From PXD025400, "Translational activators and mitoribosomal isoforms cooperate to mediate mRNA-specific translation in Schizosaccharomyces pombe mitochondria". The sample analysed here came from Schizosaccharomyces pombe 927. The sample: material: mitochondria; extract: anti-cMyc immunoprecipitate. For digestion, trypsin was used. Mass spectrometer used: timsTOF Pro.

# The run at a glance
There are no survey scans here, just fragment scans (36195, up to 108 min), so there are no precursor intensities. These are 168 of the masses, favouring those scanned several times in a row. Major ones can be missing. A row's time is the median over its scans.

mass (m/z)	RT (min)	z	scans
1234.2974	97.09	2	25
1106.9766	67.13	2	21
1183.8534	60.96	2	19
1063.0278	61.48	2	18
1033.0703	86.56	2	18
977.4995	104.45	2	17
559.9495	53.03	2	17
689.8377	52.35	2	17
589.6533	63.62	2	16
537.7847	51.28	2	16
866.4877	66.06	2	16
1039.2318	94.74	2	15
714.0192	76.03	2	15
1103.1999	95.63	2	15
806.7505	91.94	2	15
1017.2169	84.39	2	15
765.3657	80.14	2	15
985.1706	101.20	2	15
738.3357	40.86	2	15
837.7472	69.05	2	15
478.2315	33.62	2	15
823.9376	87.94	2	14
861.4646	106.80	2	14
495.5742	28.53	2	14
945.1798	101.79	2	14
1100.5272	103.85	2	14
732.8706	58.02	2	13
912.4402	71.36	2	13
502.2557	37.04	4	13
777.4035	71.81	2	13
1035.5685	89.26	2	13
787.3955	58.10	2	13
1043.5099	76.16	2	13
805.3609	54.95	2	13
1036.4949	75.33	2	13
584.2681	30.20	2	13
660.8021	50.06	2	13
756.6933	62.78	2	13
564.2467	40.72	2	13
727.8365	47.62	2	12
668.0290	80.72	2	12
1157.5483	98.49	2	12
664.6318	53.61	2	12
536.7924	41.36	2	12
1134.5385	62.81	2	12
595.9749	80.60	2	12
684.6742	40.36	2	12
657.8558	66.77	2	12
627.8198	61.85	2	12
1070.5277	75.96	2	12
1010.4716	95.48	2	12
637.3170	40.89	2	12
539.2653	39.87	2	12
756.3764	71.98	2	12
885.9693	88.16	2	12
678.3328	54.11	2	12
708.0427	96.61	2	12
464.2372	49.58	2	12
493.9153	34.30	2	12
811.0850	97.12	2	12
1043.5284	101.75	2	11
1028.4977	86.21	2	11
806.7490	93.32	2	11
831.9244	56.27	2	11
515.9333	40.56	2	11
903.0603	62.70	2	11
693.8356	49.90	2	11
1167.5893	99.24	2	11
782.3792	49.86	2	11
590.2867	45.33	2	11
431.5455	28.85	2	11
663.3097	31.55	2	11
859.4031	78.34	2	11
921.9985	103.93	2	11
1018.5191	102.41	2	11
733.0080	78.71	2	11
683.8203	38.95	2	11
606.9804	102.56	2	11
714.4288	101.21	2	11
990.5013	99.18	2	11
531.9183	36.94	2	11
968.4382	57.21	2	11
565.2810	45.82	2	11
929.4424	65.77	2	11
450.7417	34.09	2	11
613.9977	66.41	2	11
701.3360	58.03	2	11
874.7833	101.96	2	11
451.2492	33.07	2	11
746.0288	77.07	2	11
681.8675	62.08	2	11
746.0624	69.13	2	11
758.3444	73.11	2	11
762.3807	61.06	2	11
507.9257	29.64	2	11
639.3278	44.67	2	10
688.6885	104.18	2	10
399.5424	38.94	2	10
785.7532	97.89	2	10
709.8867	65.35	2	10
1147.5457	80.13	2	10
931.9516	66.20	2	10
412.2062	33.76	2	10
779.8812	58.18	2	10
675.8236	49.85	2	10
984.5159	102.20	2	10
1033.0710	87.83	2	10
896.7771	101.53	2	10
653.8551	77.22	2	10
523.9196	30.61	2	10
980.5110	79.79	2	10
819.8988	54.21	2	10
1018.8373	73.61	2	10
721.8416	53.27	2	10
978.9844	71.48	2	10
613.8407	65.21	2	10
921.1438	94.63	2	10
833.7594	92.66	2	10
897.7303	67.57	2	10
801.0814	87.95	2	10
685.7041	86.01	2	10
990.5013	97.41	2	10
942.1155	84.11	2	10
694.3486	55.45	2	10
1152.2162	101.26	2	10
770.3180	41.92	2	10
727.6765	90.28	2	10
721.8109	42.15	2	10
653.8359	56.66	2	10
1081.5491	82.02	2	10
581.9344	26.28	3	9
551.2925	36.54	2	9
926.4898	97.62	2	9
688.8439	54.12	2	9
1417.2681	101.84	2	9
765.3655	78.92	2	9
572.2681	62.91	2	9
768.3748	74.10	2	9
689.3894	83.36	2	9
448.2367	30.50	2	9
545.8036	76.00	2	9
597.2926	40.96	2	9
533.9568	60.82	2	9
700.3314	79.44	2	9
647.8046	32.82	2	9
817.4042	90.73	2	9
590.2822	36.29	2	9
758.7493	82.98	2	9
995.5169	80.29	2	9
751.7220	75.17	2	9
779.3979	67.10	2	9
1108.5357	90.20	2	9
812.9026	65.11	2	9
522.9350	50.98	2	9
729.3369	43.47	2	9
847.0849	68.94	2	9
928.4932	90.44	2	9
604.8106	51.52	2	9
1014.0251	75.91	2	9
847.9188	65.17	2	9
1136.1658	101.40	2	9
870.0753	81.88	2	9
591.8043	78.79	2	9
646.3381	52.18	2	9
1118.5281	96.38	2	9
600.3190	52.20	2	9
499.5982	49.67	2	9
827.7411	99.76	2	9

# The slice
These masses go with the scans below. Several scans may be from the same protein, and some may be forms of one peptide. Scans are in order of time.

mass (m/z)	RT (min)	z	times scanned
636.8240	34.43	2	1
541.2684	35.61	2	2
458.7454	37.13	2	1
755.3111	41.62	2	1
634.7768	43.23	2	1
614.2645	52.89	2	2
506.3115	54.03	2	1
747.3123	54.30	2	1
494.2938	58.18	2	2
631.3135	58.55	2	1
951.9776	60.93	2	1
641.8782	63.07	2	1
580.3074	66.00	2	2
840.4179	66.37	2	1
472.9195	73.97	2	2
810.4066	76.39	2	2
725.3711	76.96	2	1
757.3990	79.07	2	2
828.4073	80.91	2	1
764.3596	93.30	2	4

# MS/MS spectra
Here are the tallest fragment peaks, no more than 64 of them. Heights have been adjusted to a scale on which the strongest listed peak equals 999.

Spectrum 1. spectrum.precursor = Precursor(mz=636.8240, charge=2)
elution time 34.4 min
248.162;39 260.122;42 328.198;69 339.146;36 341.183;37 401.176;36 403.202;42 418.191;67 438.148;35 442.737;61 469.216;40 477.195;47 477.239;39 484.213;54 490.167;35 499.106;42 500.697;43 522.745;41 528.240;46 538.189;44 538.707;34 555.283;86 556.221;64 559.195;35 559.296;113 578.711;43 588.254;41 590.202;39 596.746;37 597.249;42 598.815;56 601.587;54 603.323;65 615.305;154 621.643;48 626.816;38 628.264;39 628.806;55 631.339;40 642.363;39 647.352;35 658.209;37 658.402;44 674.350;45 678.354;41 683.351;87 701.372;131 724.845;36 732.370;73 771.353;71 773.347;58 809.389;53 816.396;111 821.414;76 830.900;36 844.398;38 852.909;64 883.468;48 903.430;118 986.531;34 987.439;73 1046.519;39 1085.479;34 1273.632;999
Top candidate: LNAASDAAGVNGGR
Reliability: 0.90
From: Actin cytoskeleton-regulatory complex protein sla1 (sla1, O13736)
Fragment ions:
701.372  y8
903.430  y10
559.296  y6
816.396  y9
403.202  y4

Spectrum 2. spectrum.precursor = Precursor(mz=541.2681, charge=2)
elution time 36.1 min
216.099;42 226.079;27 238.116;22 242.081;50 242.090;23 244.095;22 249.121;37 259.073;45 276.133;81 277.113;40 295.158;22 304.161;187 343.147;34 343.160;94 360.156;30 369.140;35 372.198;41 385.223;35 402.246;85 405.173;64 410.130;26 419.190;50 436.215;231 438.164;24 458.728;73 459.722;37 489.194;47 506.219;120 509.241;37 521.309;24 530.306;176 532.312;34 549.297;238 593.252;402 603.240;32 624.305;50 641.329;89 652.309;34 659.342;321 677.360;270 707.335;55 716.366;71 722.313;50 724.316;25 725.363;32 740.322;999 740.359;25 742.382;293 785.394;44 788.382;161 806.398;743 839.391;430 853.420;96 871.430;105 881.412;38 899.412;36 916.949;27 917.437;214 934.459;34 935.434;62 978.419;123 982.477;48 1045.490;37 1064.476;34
Top candidate: FQEQLSSSR
Reliability: 0.99
From: Protein ups1 homolog (SPAP8A3.10, Q9UT07)
Fragment ions:
806.398  y7
659.342  y6-H2O
677.360  y6
549.297  y5
436.215  y4
917.437  y8-NH3
788.382  y7-H2O
276.133  b2
458.728  y8-H2O++
405.173  b3
419.190  y4-NH3
934.459  y8
Probable second peptide in the scan: NEVFSSDER, 2+, precursor 541.74. Ions: b2 244.095, y2 304.161, b3 343.160, y4 506.219, y5 593.252, y6 740.322, y7 839.391

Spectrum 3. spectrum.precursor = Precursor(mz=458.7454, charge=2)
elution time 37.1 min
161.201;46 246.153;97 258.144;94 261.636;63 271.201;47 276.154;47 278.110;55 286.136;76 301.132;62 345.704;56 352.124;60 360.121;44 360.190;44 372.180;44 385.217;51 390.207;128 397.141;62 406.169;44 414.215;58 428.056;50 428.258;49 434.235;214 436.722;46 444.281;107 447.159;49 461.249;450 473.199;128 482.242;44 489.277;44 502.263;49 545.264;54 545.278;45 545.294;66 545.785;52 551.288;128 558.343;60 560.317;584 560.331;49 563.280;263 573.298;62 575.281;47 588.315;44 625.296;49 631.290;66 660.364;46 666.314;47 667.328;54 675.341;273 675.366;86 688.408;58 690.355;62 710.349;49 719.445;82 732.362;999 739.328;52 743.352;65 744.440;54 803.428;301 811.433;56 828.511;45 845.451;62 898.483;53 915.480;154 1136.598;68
Top candidate: ALGDVAGSAR
Reliability: 0.99
From: Actin cytoskeleton-regulatory complex protein sla1 (sla1, O13736)
Fragment ions:
732.362  y8
560.317  y6
461.249  y5
675.341  y7
390.207  y4
246.153  y2
845.451  y9
414.215  y9-H2O++

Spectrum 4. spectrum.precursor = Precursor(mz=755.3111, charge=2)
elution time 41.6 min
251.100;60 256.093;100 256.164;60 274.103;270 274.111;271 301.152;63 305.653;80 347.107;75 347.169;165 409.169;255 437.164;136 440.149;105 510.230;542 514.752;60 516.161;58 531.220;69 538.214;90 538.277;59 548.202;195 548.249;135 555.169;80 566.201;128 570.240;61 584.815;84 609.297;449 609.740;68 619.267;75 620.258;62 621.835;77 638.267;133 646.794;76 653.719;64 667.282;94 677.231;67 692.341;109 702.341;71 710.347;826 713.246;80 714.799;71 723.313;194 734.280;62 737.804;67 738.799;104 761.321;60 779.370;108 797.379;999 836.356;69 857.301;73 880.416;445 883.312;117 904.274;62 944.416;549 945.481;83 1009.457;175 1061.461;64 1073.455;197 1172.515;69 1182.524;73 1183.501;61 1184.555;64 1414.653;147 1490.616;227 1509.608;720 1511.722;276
Top candidate: TGDYEM[Oxidation]STVYGDR
Reliability: 0.99
From: Actin cytoskeleton-regulatory complex protein sla1 (sla1, O13736)
Fragment ions:
797.379  y7
710.347  y6
1509.608  prec
944.416  y8
510.230  y4
609.297  y5
880.416  y8-CH4SO
274.103  b3
409.169  a4
1073.455  y9
548.202  b5-H2O
723.313  prec-CH4SO++
1009.457  y9-CH4SO
347.169  y3
437.164  b4
883.312  b8-H2O
692.341  y6-H2O
779.370  y7-H2O
440.149  int YEM[Oxidation]
256.093  b3-H2O
713.246  b6
1172.515  y10-CH4SO

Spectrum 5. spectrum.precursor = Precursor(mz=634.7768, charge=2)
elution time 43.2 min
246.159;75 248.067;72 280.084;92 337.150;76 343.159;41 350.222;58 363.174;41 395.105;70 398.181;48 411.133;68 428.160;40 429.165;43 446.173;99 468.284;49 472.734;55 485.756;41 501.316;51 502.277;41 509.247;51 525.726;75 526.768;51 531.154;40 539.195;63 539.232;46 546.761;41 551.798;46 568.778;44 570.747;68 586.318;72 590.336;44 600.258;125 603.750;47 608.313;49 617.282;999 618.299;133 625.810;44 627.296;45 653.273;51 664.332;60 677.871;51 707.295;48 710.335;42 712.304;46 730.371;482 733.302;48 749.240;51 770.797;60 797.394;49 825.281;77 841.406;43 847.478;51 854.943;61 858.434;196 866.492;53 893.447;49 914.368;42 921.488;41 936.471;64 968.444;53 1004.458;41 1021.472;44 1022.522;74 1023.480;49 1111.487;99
Top candidate: SC[Carbamidomethyl]YQLPC[Carbamidomethyl]NAR
Reliability: 0.99
From: Delta-aminolevulinic acid dehydratase (hem2, P78974)
Fragment ions:
617.282  y5
730.371  y6
858.434  y7
600.258  y5-NH3
246.159  y2
248.067  b2
411.133  b3
539.195  b4
1021.472  y8
841.406  y7-NH3
1004.458  y8-NH3

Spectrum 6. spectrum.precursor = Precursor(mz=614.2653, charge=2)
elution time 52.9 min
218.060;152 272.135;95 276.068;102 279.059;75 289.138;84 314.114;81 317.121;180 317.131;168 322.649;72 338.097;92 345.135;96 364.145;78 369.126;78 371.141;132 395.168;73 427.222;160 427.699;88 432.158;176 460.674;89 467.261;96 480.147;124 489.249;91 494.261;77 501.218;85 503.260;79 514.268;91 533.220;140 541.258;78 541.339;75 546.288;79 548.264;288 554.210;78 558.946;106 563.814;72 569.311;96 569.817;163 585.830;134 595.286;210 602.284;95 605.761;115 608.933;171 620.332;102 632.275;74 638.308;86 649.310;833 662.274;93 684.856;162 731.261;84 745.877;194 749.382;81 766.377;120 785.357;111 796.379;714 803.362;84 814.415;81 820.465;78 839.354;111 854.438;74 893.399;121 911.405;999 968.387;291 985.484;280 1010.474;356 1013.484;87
Top candidate: C[Carbamidomethyl]GVDFTVC[Carbamidomethyl]NR
Reliability: 0.99
From: Actin cytoskeleton-regulatory complex protein sla1 (sla1, O13736)
Fragment ions:
911.405  y7
649.310  y5
796.379  y6
1010.474  y8
548.264  y4
432.158  b4
317.131  b3
218.060  b2
893.399  y7-H2O
605.761  prec-NH3++
272.135  y2-NH3
289.138  a3

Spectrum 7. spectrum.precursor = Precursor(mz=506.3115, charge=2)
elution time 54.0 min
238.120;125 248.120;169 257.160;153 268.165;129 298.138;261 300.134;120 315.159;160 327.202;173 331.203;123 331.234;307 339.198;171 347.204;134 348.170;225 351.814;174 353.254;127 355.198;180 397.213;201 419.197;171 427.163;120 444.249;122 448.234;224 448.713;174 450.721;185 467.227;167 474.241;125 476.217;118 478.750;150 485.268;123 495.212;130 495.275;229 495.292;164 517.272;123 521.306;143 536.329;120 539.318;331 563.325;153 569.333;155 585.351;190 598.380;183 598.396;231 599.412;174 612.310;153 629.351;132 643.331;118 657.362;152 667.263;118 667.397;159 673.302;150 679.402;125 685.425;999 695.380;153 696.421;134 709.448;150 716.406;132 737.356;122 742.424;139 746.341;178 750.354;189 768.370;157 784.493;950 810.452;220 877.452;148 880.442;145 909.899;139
Top candidate: VQVSPAVLAK
Reliability: 0.90
From: cytokinesis protein 3 (cyk3, O14302)
Fragment ions:
685.425  y7
784.493  y8
331.234  y3
598.396  y6
397.213  b4-NH3
355.198  int VSPA
327.202  b3
268.165  int PAV

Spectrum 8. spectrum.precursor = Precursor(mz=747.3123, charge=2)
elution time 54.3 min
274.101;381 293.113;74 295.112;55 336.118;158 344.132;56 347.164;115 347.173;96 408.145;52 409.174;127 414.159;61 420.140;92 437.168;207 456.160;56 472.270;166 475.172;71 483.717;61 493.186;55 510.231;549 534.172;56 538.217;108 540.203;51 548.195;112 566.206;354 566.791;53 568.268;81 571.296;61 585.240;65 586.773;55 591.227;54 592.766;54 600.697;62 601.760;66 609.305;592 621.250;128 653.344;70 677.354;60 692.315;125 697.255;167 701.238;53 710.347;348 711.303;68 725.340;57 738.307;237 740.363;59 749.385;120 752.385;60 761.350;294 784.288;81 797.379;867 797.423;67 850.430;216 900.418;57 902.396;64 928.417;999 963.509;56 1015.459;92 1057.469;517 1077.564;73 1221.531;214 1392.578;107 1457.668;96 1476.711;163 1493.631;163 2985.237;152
Against scan 4, this peptide measures about 16.00 Da lighter. The peaks in common include that scan's b3, b4, y3, y4, y5, y6 and y7. Moved by the same mass: that scan's b6 to 697.255, y8 to 928.417, y9 to 1057.469.
Top candidate: TGDYEMSTVYGDR
Reliability: 0.99
From: Actin cytoskeleton-regulatory complex protein sla1 (sla1, O13736)
Fragment ions:
928.417  y8
797.379  y7
609.305  y5
510.231  y4
1057.469  y9
274.101  b3
566.206  b5
710.347  y6
738.307  prec-H2O++
437.168  b4
697.255  b6
1493.631  prec
336.118  int GDY
409.174  a4
347.164  y3
548.195  b5-H2O
538.217  a5
1392.578  y12
784.288  b7
293.113  int YE
601.760  y10-H2O++

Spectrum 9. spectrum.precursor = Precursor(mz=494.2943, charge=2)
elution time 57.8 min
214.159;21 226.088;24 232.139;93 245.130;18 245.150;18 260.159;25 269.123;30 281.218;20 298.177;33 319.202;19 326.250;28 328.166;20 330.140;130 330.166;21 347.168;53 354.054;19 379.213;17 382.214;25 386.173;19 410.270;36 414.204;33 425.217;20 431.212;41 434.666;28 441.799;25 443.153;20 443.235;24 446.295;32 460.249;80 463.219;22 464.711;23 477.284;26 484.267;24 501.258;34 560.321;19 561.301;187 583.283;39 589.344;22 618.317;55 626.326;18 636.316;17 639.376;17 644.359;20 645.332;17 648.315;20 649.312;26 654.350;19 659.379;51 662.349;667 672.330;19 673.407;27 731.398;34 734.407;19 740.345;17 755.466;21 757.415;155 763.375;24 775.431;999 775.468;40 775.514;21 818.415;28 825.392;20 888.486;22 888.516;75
Top candidate: VILTTLDGR
Reliability: 0.99
From: DnaJ protein homolog xdj1 (xdj1, O94657)
Fragment ions:
775.431  y7
662.349  y6
561.301  y5
757.415  y7-H2O
330.140  y3-NH3
232.139  y2
460.249  y4
888.516  y8
347.168  y3
431.212  int TTLD
330.166  int TLD
379.213  y7-H2O++

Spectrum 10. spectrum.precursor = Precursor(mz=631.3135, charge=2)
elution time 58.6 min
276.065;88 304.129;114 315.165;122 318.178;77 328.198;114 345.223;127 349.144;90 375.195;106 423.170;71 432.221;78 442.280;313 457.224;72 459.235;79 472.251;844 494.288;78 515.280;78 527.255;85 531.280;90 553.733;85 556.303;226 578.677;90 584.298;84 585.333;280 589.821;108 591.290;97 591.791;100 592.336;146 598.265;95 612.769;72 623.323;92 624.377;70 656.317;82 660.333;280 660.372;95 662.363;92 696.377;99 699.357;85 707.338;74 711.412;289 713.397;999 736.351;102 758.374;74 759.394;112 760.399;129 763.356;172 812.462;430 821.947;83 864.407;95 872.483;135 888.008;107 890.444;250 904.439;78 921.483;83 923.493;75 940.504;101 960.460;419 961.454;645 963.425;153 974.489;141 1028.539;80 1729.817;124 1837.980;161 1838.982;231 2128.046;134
Top candidate: GTAC[Carbamidomethyl]LVDIGAER
Reliability: 0.90
From: Actin-related protein 4 (alp5, Q9P7X7)
Fragment ions:
660.333  y6
872.483  y8
759.394  y7
375.195  y3
584.298  b6-H2O
432.221  y4
Probable second peptide in the scan: FSSEVQIPEAR, 2+, precursor 631.82. Ions: y4 472.251, y5 585.333, y6 713.397, y7 812.462, y9 1028.539

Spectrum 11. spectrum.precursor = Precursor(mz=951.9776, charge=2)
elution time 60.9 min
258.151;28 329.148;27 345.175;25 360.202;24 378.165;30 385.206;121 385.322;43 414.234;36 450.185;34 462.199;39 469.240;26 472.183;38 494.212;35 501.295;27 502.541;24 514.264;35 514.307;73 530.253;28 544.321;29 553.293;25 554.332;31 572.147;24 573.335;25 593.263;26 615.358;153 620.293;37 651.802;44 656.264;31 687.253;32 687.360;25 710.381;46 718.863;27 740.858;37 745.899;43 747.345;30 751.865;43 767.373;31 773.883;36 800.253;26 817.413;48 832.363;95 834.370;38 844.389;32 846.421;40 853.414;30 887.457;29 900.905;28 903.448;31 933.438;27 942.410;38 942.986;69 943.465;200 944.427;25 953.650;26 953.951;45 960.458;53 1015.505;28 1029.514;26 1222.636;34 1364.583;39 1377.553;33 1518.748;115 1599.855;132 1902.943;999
Top candidate: EGVVPSNFIKPDTEGDAK
Reliability: 0.55
From: Actin cytoskeleton-regulatory complex protein sla1 (sla1, O13736), if the peptide is right
Fragment ions:
1902.943  prec
943.465  prec-NH3++
385.206  b4
1518.748  y14
832.363  y8
942.986  prec-H2O++
960.458  y9
620.293  y6
887.457  y17++

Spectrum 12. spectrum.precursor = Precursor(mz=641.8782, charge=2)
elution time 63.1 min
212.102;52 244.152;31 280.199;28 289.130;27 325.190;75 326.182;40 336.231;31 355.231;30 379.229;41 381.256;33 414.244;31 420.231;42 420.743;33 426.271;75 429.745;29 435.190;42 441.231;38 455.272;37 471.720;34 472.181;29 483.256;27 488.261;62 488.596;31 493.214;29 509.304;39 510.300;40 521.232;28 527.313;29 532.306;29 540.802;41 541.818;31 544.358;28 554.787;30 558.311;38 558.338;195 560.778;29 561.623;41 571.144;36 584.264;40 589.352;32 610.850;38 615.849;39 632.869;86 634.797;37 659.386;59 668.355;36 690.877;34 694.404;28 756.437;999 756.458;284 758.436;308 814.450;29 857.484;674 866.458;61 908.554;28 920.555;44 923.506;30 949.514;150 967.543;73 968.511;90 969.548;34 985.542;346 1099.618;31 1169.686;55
Top candidate: LAIQTPTGNIVR
Reliability: 0.99
From: cytokinesis protein 3 (cyk3, O14302)
Fragment ions:
756.437  y7
857.484  y8
985.542  y9
558.338  y5
968.511  y9-NH3
632.869  prec-H2O++
426.271  b4
967.543  y9-H2O
659.386  y6
510.300  b5-NH3
509.304  b5-H2O
527.313  b5
280.199  b3-H2O
483.256  int PTGNI

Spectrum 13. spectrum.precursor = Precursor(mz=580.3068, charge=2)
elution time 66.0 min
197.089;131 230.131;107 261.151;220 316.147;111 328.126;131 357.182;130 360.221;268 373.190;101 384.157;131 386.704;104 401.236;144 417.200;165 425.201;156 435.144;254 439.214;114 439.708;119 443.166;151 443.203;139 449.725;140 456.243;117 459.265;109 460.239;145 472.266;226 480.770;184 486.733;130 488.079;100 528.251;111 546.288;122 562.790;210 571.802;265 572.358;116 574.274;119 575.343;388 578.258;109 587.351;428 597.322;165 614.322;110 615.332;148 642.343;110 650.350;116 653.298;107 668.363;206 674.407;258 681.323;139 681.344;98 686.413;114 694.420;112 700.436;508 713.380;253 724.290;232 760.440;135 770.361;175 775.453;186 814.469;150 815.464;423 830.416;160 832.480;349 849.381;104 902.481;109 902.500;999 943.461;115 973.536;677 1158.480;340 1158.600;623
Top candidate: WASDLLNVNK
Reliability: 0.99
From: Protein ups1 homolog (SPAP8A3.10, Q9UT07)
Fragment ions:
902.500  y8
973.536  y9
700.436  y6
587.351  y5
815.464  y7
360.221  y3
571.802  prec-NH3++
261.151  y2
456.243  int DLLN
230.131  a2

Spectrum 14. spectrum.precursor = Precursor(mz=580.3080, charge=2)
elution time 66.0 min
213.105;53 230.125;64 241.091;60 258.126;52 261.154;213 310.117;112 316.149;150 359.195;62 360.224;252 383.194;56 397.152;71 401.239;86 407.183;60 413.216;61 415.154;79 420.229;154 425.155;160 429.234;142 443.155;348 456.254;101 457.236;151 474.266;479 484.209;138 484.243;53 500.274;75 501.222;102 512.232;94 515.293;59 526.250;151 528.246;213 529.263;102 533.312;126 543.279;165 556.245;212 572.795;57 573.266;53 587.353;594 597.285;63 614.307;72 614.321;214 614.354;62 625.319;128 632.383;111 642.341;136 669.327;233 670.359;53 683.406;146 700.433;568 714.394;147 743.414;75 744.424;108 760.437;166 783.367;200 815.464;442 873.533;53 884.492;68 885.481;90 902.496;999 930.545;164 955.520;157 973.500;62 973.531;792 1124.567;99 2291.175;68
The same precursor as scan 13 and at about the same time. Shared peaks include that scan's y2, y3, y5, y6, y7, y8 and y9.
Top candidate: WASDLLNVNK
Reliability: 0.99
From: Protein ups1 homolog (SPAP8A3.10, Q9UT07)
Fragment ions:
902.496  y8
973.531  y9
587.353  y5
700.433  y6
474.266  y4
815.464  y7
360.224  y3
261.154  y2
783.367  b7-NH3
955.520  y9-H2O
457.236  y4-NH3
316.149  int SDL
683.406  y6-NH3
429.234  int SDLL
456.254  y4-H2O
884.492  y8-H2O
230.125  a2
573.266  b5
258.126  b2
Probable second peptide in the scan: ETGLQVIC[Carbamidomethyl]IK, 2+, precursor 580.82. Ions: y3 420.229, b5 529.263, y4 533.312, y5 632.383, y6 760.437, y8 930.545

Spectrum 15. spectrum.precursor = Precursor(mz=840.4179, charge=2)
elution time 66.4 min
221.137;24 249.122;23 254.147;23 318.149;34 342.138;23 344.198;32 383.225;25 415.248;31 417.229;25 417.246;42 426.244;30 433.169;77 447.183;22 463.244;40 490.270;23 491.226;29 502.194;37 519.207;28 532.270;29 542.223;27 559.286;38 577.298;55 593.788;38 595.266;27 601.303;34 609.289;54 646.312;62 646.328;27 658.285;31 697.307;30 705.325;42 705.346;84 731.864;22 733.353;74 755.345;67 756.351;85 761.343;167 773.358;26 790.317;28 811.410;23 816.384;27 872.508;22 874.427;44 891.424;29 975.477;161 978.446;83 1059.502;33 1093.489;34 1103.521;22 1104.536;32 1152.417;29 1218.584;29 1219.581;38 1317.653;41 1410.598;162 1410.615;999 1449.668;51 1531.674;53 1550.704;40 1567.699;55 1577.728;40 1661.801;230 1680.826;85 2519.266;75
Top candidate: ITFTNQTLDNDELR
Reliability: 0.99
From: cytokinesis protein 3 (cyk3, O14302)
Fragment ions:
761.343  y6
975.477  y8
705.346  b6
733.353  y12++
646.312  y5
577.298  b5
609.289  y10++
874.427  y7
417.246  y3
559.286  b5-H2O
344.198  b3-H2O
532.270  y4
491.226  int FTNQ
1103.521  y9

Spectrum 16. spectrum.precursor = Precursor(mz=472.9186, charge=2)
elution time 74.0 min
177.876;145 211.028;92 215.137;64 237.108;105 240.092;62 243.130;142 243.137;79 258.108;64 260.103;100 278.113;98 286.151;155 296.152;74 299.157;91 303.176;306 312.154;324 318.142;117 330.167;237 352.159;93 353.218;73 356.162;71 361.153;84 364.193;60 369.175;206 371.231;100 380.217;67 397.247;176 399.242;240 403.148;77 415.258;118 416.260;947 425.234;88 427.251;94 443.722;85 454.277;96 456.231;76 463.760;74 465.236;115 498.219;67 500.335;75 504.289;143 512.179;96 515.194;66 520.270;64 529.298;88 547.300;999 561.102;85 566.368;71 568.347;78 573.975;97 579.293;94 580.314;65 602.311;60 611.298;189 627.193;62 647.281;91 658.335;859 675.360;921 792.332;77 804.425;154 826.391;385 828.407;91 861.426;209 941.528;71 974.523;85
Top candidate: unassigned

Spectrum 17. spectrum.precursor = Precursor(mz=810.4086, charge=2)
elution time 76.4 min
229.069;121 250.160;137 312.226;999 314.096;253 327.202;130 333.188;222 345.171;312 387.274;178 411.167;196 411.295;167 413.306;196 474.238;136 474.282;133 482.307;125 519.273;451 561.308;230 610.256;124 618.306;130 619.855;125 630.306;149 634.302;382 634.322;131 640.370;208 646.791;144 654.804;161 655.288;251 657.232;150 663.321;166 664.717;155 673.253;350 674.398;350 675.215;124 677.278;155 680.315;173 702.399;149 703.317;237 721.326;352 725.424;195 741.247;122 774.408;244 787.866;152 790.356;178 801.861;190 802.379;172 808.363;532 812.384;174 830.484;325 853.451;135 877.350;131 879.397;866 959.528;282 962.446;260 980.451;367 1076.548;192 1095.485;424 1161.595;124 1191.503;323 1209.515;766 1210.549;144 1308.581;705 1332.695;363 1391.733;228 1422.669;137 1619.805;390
Top candidate: VVIVNDTASSDWWK
Reliability: 0.99
From: Actin cytoskeleton-regulatory complex protein sla1 (sla1, O13736)
Fragment ions:
312.226  b3
879.397  y7
1209.515  y10
1308.581  y11
808.363  y6
519.273  y3
1095.485  y9
1619.805  prec
634.302  y4
980.451  y8
721.326  y5
1191.503  y10-H2O
962.446  y8-H2O
703.317  y5-H2O
333.188  y2
640.370  b6
790.356  y6-H2O
411.295  b4
654.804  y11++
327.202  int IVN

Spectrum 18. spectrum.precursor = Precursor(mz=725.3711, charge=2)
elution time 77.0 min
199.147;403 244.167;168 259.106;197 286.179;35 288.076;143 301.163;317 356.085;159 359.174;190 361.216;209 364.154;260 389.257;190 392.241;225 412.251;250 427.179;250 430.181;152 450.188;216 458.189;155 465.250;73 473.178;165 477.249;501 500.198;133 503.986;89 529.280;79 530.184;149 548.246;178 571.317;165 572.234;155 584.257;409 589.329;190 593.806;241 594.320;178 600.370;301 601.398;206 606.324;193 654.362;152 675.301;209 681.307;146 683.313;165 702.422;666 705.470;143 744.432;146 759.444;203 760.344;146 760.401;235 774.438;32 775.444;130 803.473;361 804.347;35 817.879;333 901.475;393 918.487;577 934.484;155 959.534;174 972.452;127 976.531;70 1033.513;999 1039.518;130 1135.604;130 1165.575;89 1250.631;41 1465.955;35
Top candidate: VSVMDDTLIDSVR
Reliability: 0.99
From: DnaJ protein homolog xdj1 (xdj1, O94657)
Fragment ions:
1033.513  y9
702.422  y6
918.487  y8
901.475  y8-NH3
803.473  y7
361.216  y3
589.329  y5
571.317  y5-H2O
286.179  b3

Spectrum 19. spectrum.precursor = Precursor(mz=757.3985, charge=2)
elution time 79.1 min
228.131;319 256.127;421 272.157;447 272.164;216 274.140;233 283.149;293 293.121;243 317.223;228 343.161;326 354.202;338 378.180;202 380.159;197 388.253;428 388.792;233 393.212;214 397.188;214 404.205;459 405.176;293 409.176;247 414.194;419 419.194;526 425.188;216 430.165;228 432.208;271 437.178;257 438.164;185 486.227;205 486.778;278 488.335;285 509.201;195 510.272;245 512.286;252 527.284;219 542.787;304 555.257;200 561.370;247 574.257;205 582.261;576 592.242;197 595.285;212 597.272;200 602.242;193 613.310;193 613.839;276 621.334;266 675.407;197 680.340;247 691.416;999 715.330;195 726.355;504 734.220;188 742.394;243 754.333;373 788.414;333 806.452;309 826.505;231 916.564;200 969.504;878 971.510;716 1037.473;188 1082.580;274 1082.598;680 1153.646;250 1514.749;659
Top candidate: SSVSAIYDGFVLQK
Reliability: 0.99
From: Actin-related protein 4 (alp5, Q9P7X7)
Fragment ions:
691.416  y6
969.504  y8
419.194  int DGFV
388.253  y3
256.127  b3-H2O
414.194  b5-H2O
788.414  y7-H2O
343.161  b4-H2O
806.452  y7
1082.580  y9
432.208  b5
1153.646  y10
274.140  b3
527.284  b6-H2O

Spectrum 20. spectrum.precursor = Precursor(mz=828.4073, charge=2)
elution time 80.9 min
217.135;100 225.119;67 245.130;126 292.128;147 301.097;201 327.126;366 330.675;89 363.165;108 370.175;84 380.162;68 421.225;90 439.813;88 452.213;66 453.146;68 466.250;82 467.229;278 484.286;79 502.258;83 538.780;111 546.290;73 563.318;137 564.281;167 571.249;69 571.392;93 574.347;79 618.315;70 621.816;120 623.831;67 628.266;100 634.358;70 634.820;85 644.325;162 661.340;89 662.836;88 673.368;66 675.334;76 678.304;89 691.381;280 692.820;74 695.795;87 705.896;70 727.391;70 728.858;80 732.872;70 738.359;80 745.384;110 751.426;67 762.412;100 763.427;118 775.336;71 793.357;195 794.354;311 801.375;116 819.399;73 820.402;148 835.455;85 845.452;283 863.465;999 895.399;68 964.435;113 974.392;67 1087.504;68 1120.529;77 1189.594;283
Top candidate: KASIYQATPDNPFGF
Reliability: 0.90
From: Actin cytoskeleton-regulatory complex protein sla1 (sla1, O13736)
Fragment ions:
863.465  b8
845.452  b8-H2O
1189.594  b11
691.381  b6
467.229  y4
793.357  y7
563.318  b5
745.384  b7-NH3
363.165  int YQA
762.412  b7
634.820  b12-H2O++
370.175  y3
546.290  b5-NH3
819.399  prec-H2O++
775.336  y7-H2O
571.249  int PDNPF
673.368  b6-H2O

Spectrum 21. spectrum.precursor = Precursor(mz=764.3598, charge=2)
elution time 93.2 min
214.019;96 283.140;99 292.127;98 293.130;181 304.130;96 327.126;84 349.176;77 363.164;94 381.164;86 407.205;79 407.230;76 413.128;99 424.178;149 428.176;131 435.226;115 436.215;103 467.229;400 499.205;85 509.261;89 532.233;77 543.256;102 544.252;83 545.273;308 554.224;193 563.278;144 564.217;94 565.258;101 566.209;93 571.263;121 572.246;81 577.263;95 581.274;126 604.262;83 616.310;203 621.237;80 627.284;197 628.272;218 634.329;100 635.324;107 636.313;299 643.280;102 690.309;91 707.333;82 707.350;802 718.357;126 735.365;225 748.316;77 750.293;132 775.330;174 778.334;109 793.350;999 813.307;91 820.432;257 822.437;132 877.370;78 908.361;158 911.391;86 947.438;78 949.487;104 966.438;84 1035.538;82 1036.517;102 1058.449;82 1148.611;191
Against scan 20, the neutral mass is about 128.10 Da lighter. Recurring here: scan 20's y4 and y7. Shifted by that mass: scan 20's b5 to 435.226 (b4 here), b6 to 563.278 (b5 here), b7 to 634.329 (b6 here), b8 to 735.365 (b7 here).
Top candidate: ASIYQATPDNPFGF
Reliability: 0.90
From: Actin cytoskeleton-regulatory complex protein sla1 (sla1, O13736)
Fragment ions:
793.350  y7
467.229  y4
545.273  b5-H2O
735.365  b7
628.272  int PDNPFG
616.310  b6-H2O
775.330  y7-H2O
563.278  b5
428.176  int TPDN
581.274  y5
435.226  b4
634.329  b6
363.164  int YQA
947.438  b9
877.370  y8-NH3
407.230  a4

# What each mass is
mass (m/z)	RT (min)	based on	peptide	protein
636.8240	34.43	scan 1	LNAASDAAGVNGGR	sla1
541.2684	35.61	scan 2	FQEQLSSSR	SPAP8A3.10
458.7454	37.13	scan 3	ALGDVAGSAR	sla1
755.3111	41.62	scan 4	TGDYEM[Oxidation]STVYGDR	sla1
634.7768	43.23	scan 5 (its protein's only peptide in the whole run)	SC[Carbamidomethyl]YQLPC[Carbamidomethyl]NAR	hem2 (rests on one peptide)
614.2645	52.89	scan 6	C[Carbamidomethyl]GVDFTVC[Carbamidomethyl]NR	sla1
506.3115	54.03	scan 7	VQVSPAVLAK	cyk3
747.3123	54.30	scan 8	TGDYEMSTVYGDR	sla1
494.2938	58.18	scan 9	VILTTLDGR	xdj1
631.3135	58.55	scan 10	GTAC[Carbamidomethyl]LVDIGAER	alp5
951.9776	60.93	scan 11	EGVVPSNFIKPDTEGDAK (uncertain)	sla1, if the peptide is right
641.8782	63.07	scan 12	LAIQTPTGNIVR	cyk3
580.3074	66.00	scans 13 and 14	WASDLLNVNK	SPAP8A3.10
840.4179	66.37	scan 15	ITFTNQTLDNDELR	cyk3
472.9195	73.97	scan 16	unlabelled	-
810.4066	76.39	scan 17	VVIVNDTASSDWWK	sla1
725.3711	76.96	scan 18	VSVMDDTLIDSVR	xdj1
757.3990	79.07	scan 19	SSVSAIYDGFVLQK	alp5
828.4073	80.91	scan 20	KASIYQATPDNPFGF	sla1
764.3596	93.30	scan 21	ASIYQATPDNPFGF	sla1

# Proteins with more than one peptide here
- Scans 1, 3, 4, 6, 8, 17, 20 and 21: 7 peptides of Actin cytoskeleton-regulatory complex protein sla1 (sla1, O13736). These scans cover residues 432-441, 468-494, 535-548, 805-814 and 1406-1420 of its 1420 residues. Scan 11 may belong here too.
- Scans 2, 13 and 14: 2 peptides of Protein ups1 homolog (SPAP8A3.10, Q9UT07). These scans cover residues 65-74 and 149-157 of its 171 residues.
- Scans 7, 12 and 15: 3 peptides of cytokinesis protein 3 (cyk3, O14302). These scans cover residues 476-485, 510-523 and 829-840 of its 886 residues.
- Scans 9 and 18: 2 peptides of DnaJ protein homolog xdj1 (xdj1, O94657). These scans cover residues 290-298 and 367-379 of its 413 residues.
- Scans 10 and 19: 2 peptides of Actin-related protein 4 (alp5, Q9P7X7). These scans cover residues 146-171 of its 433 residues.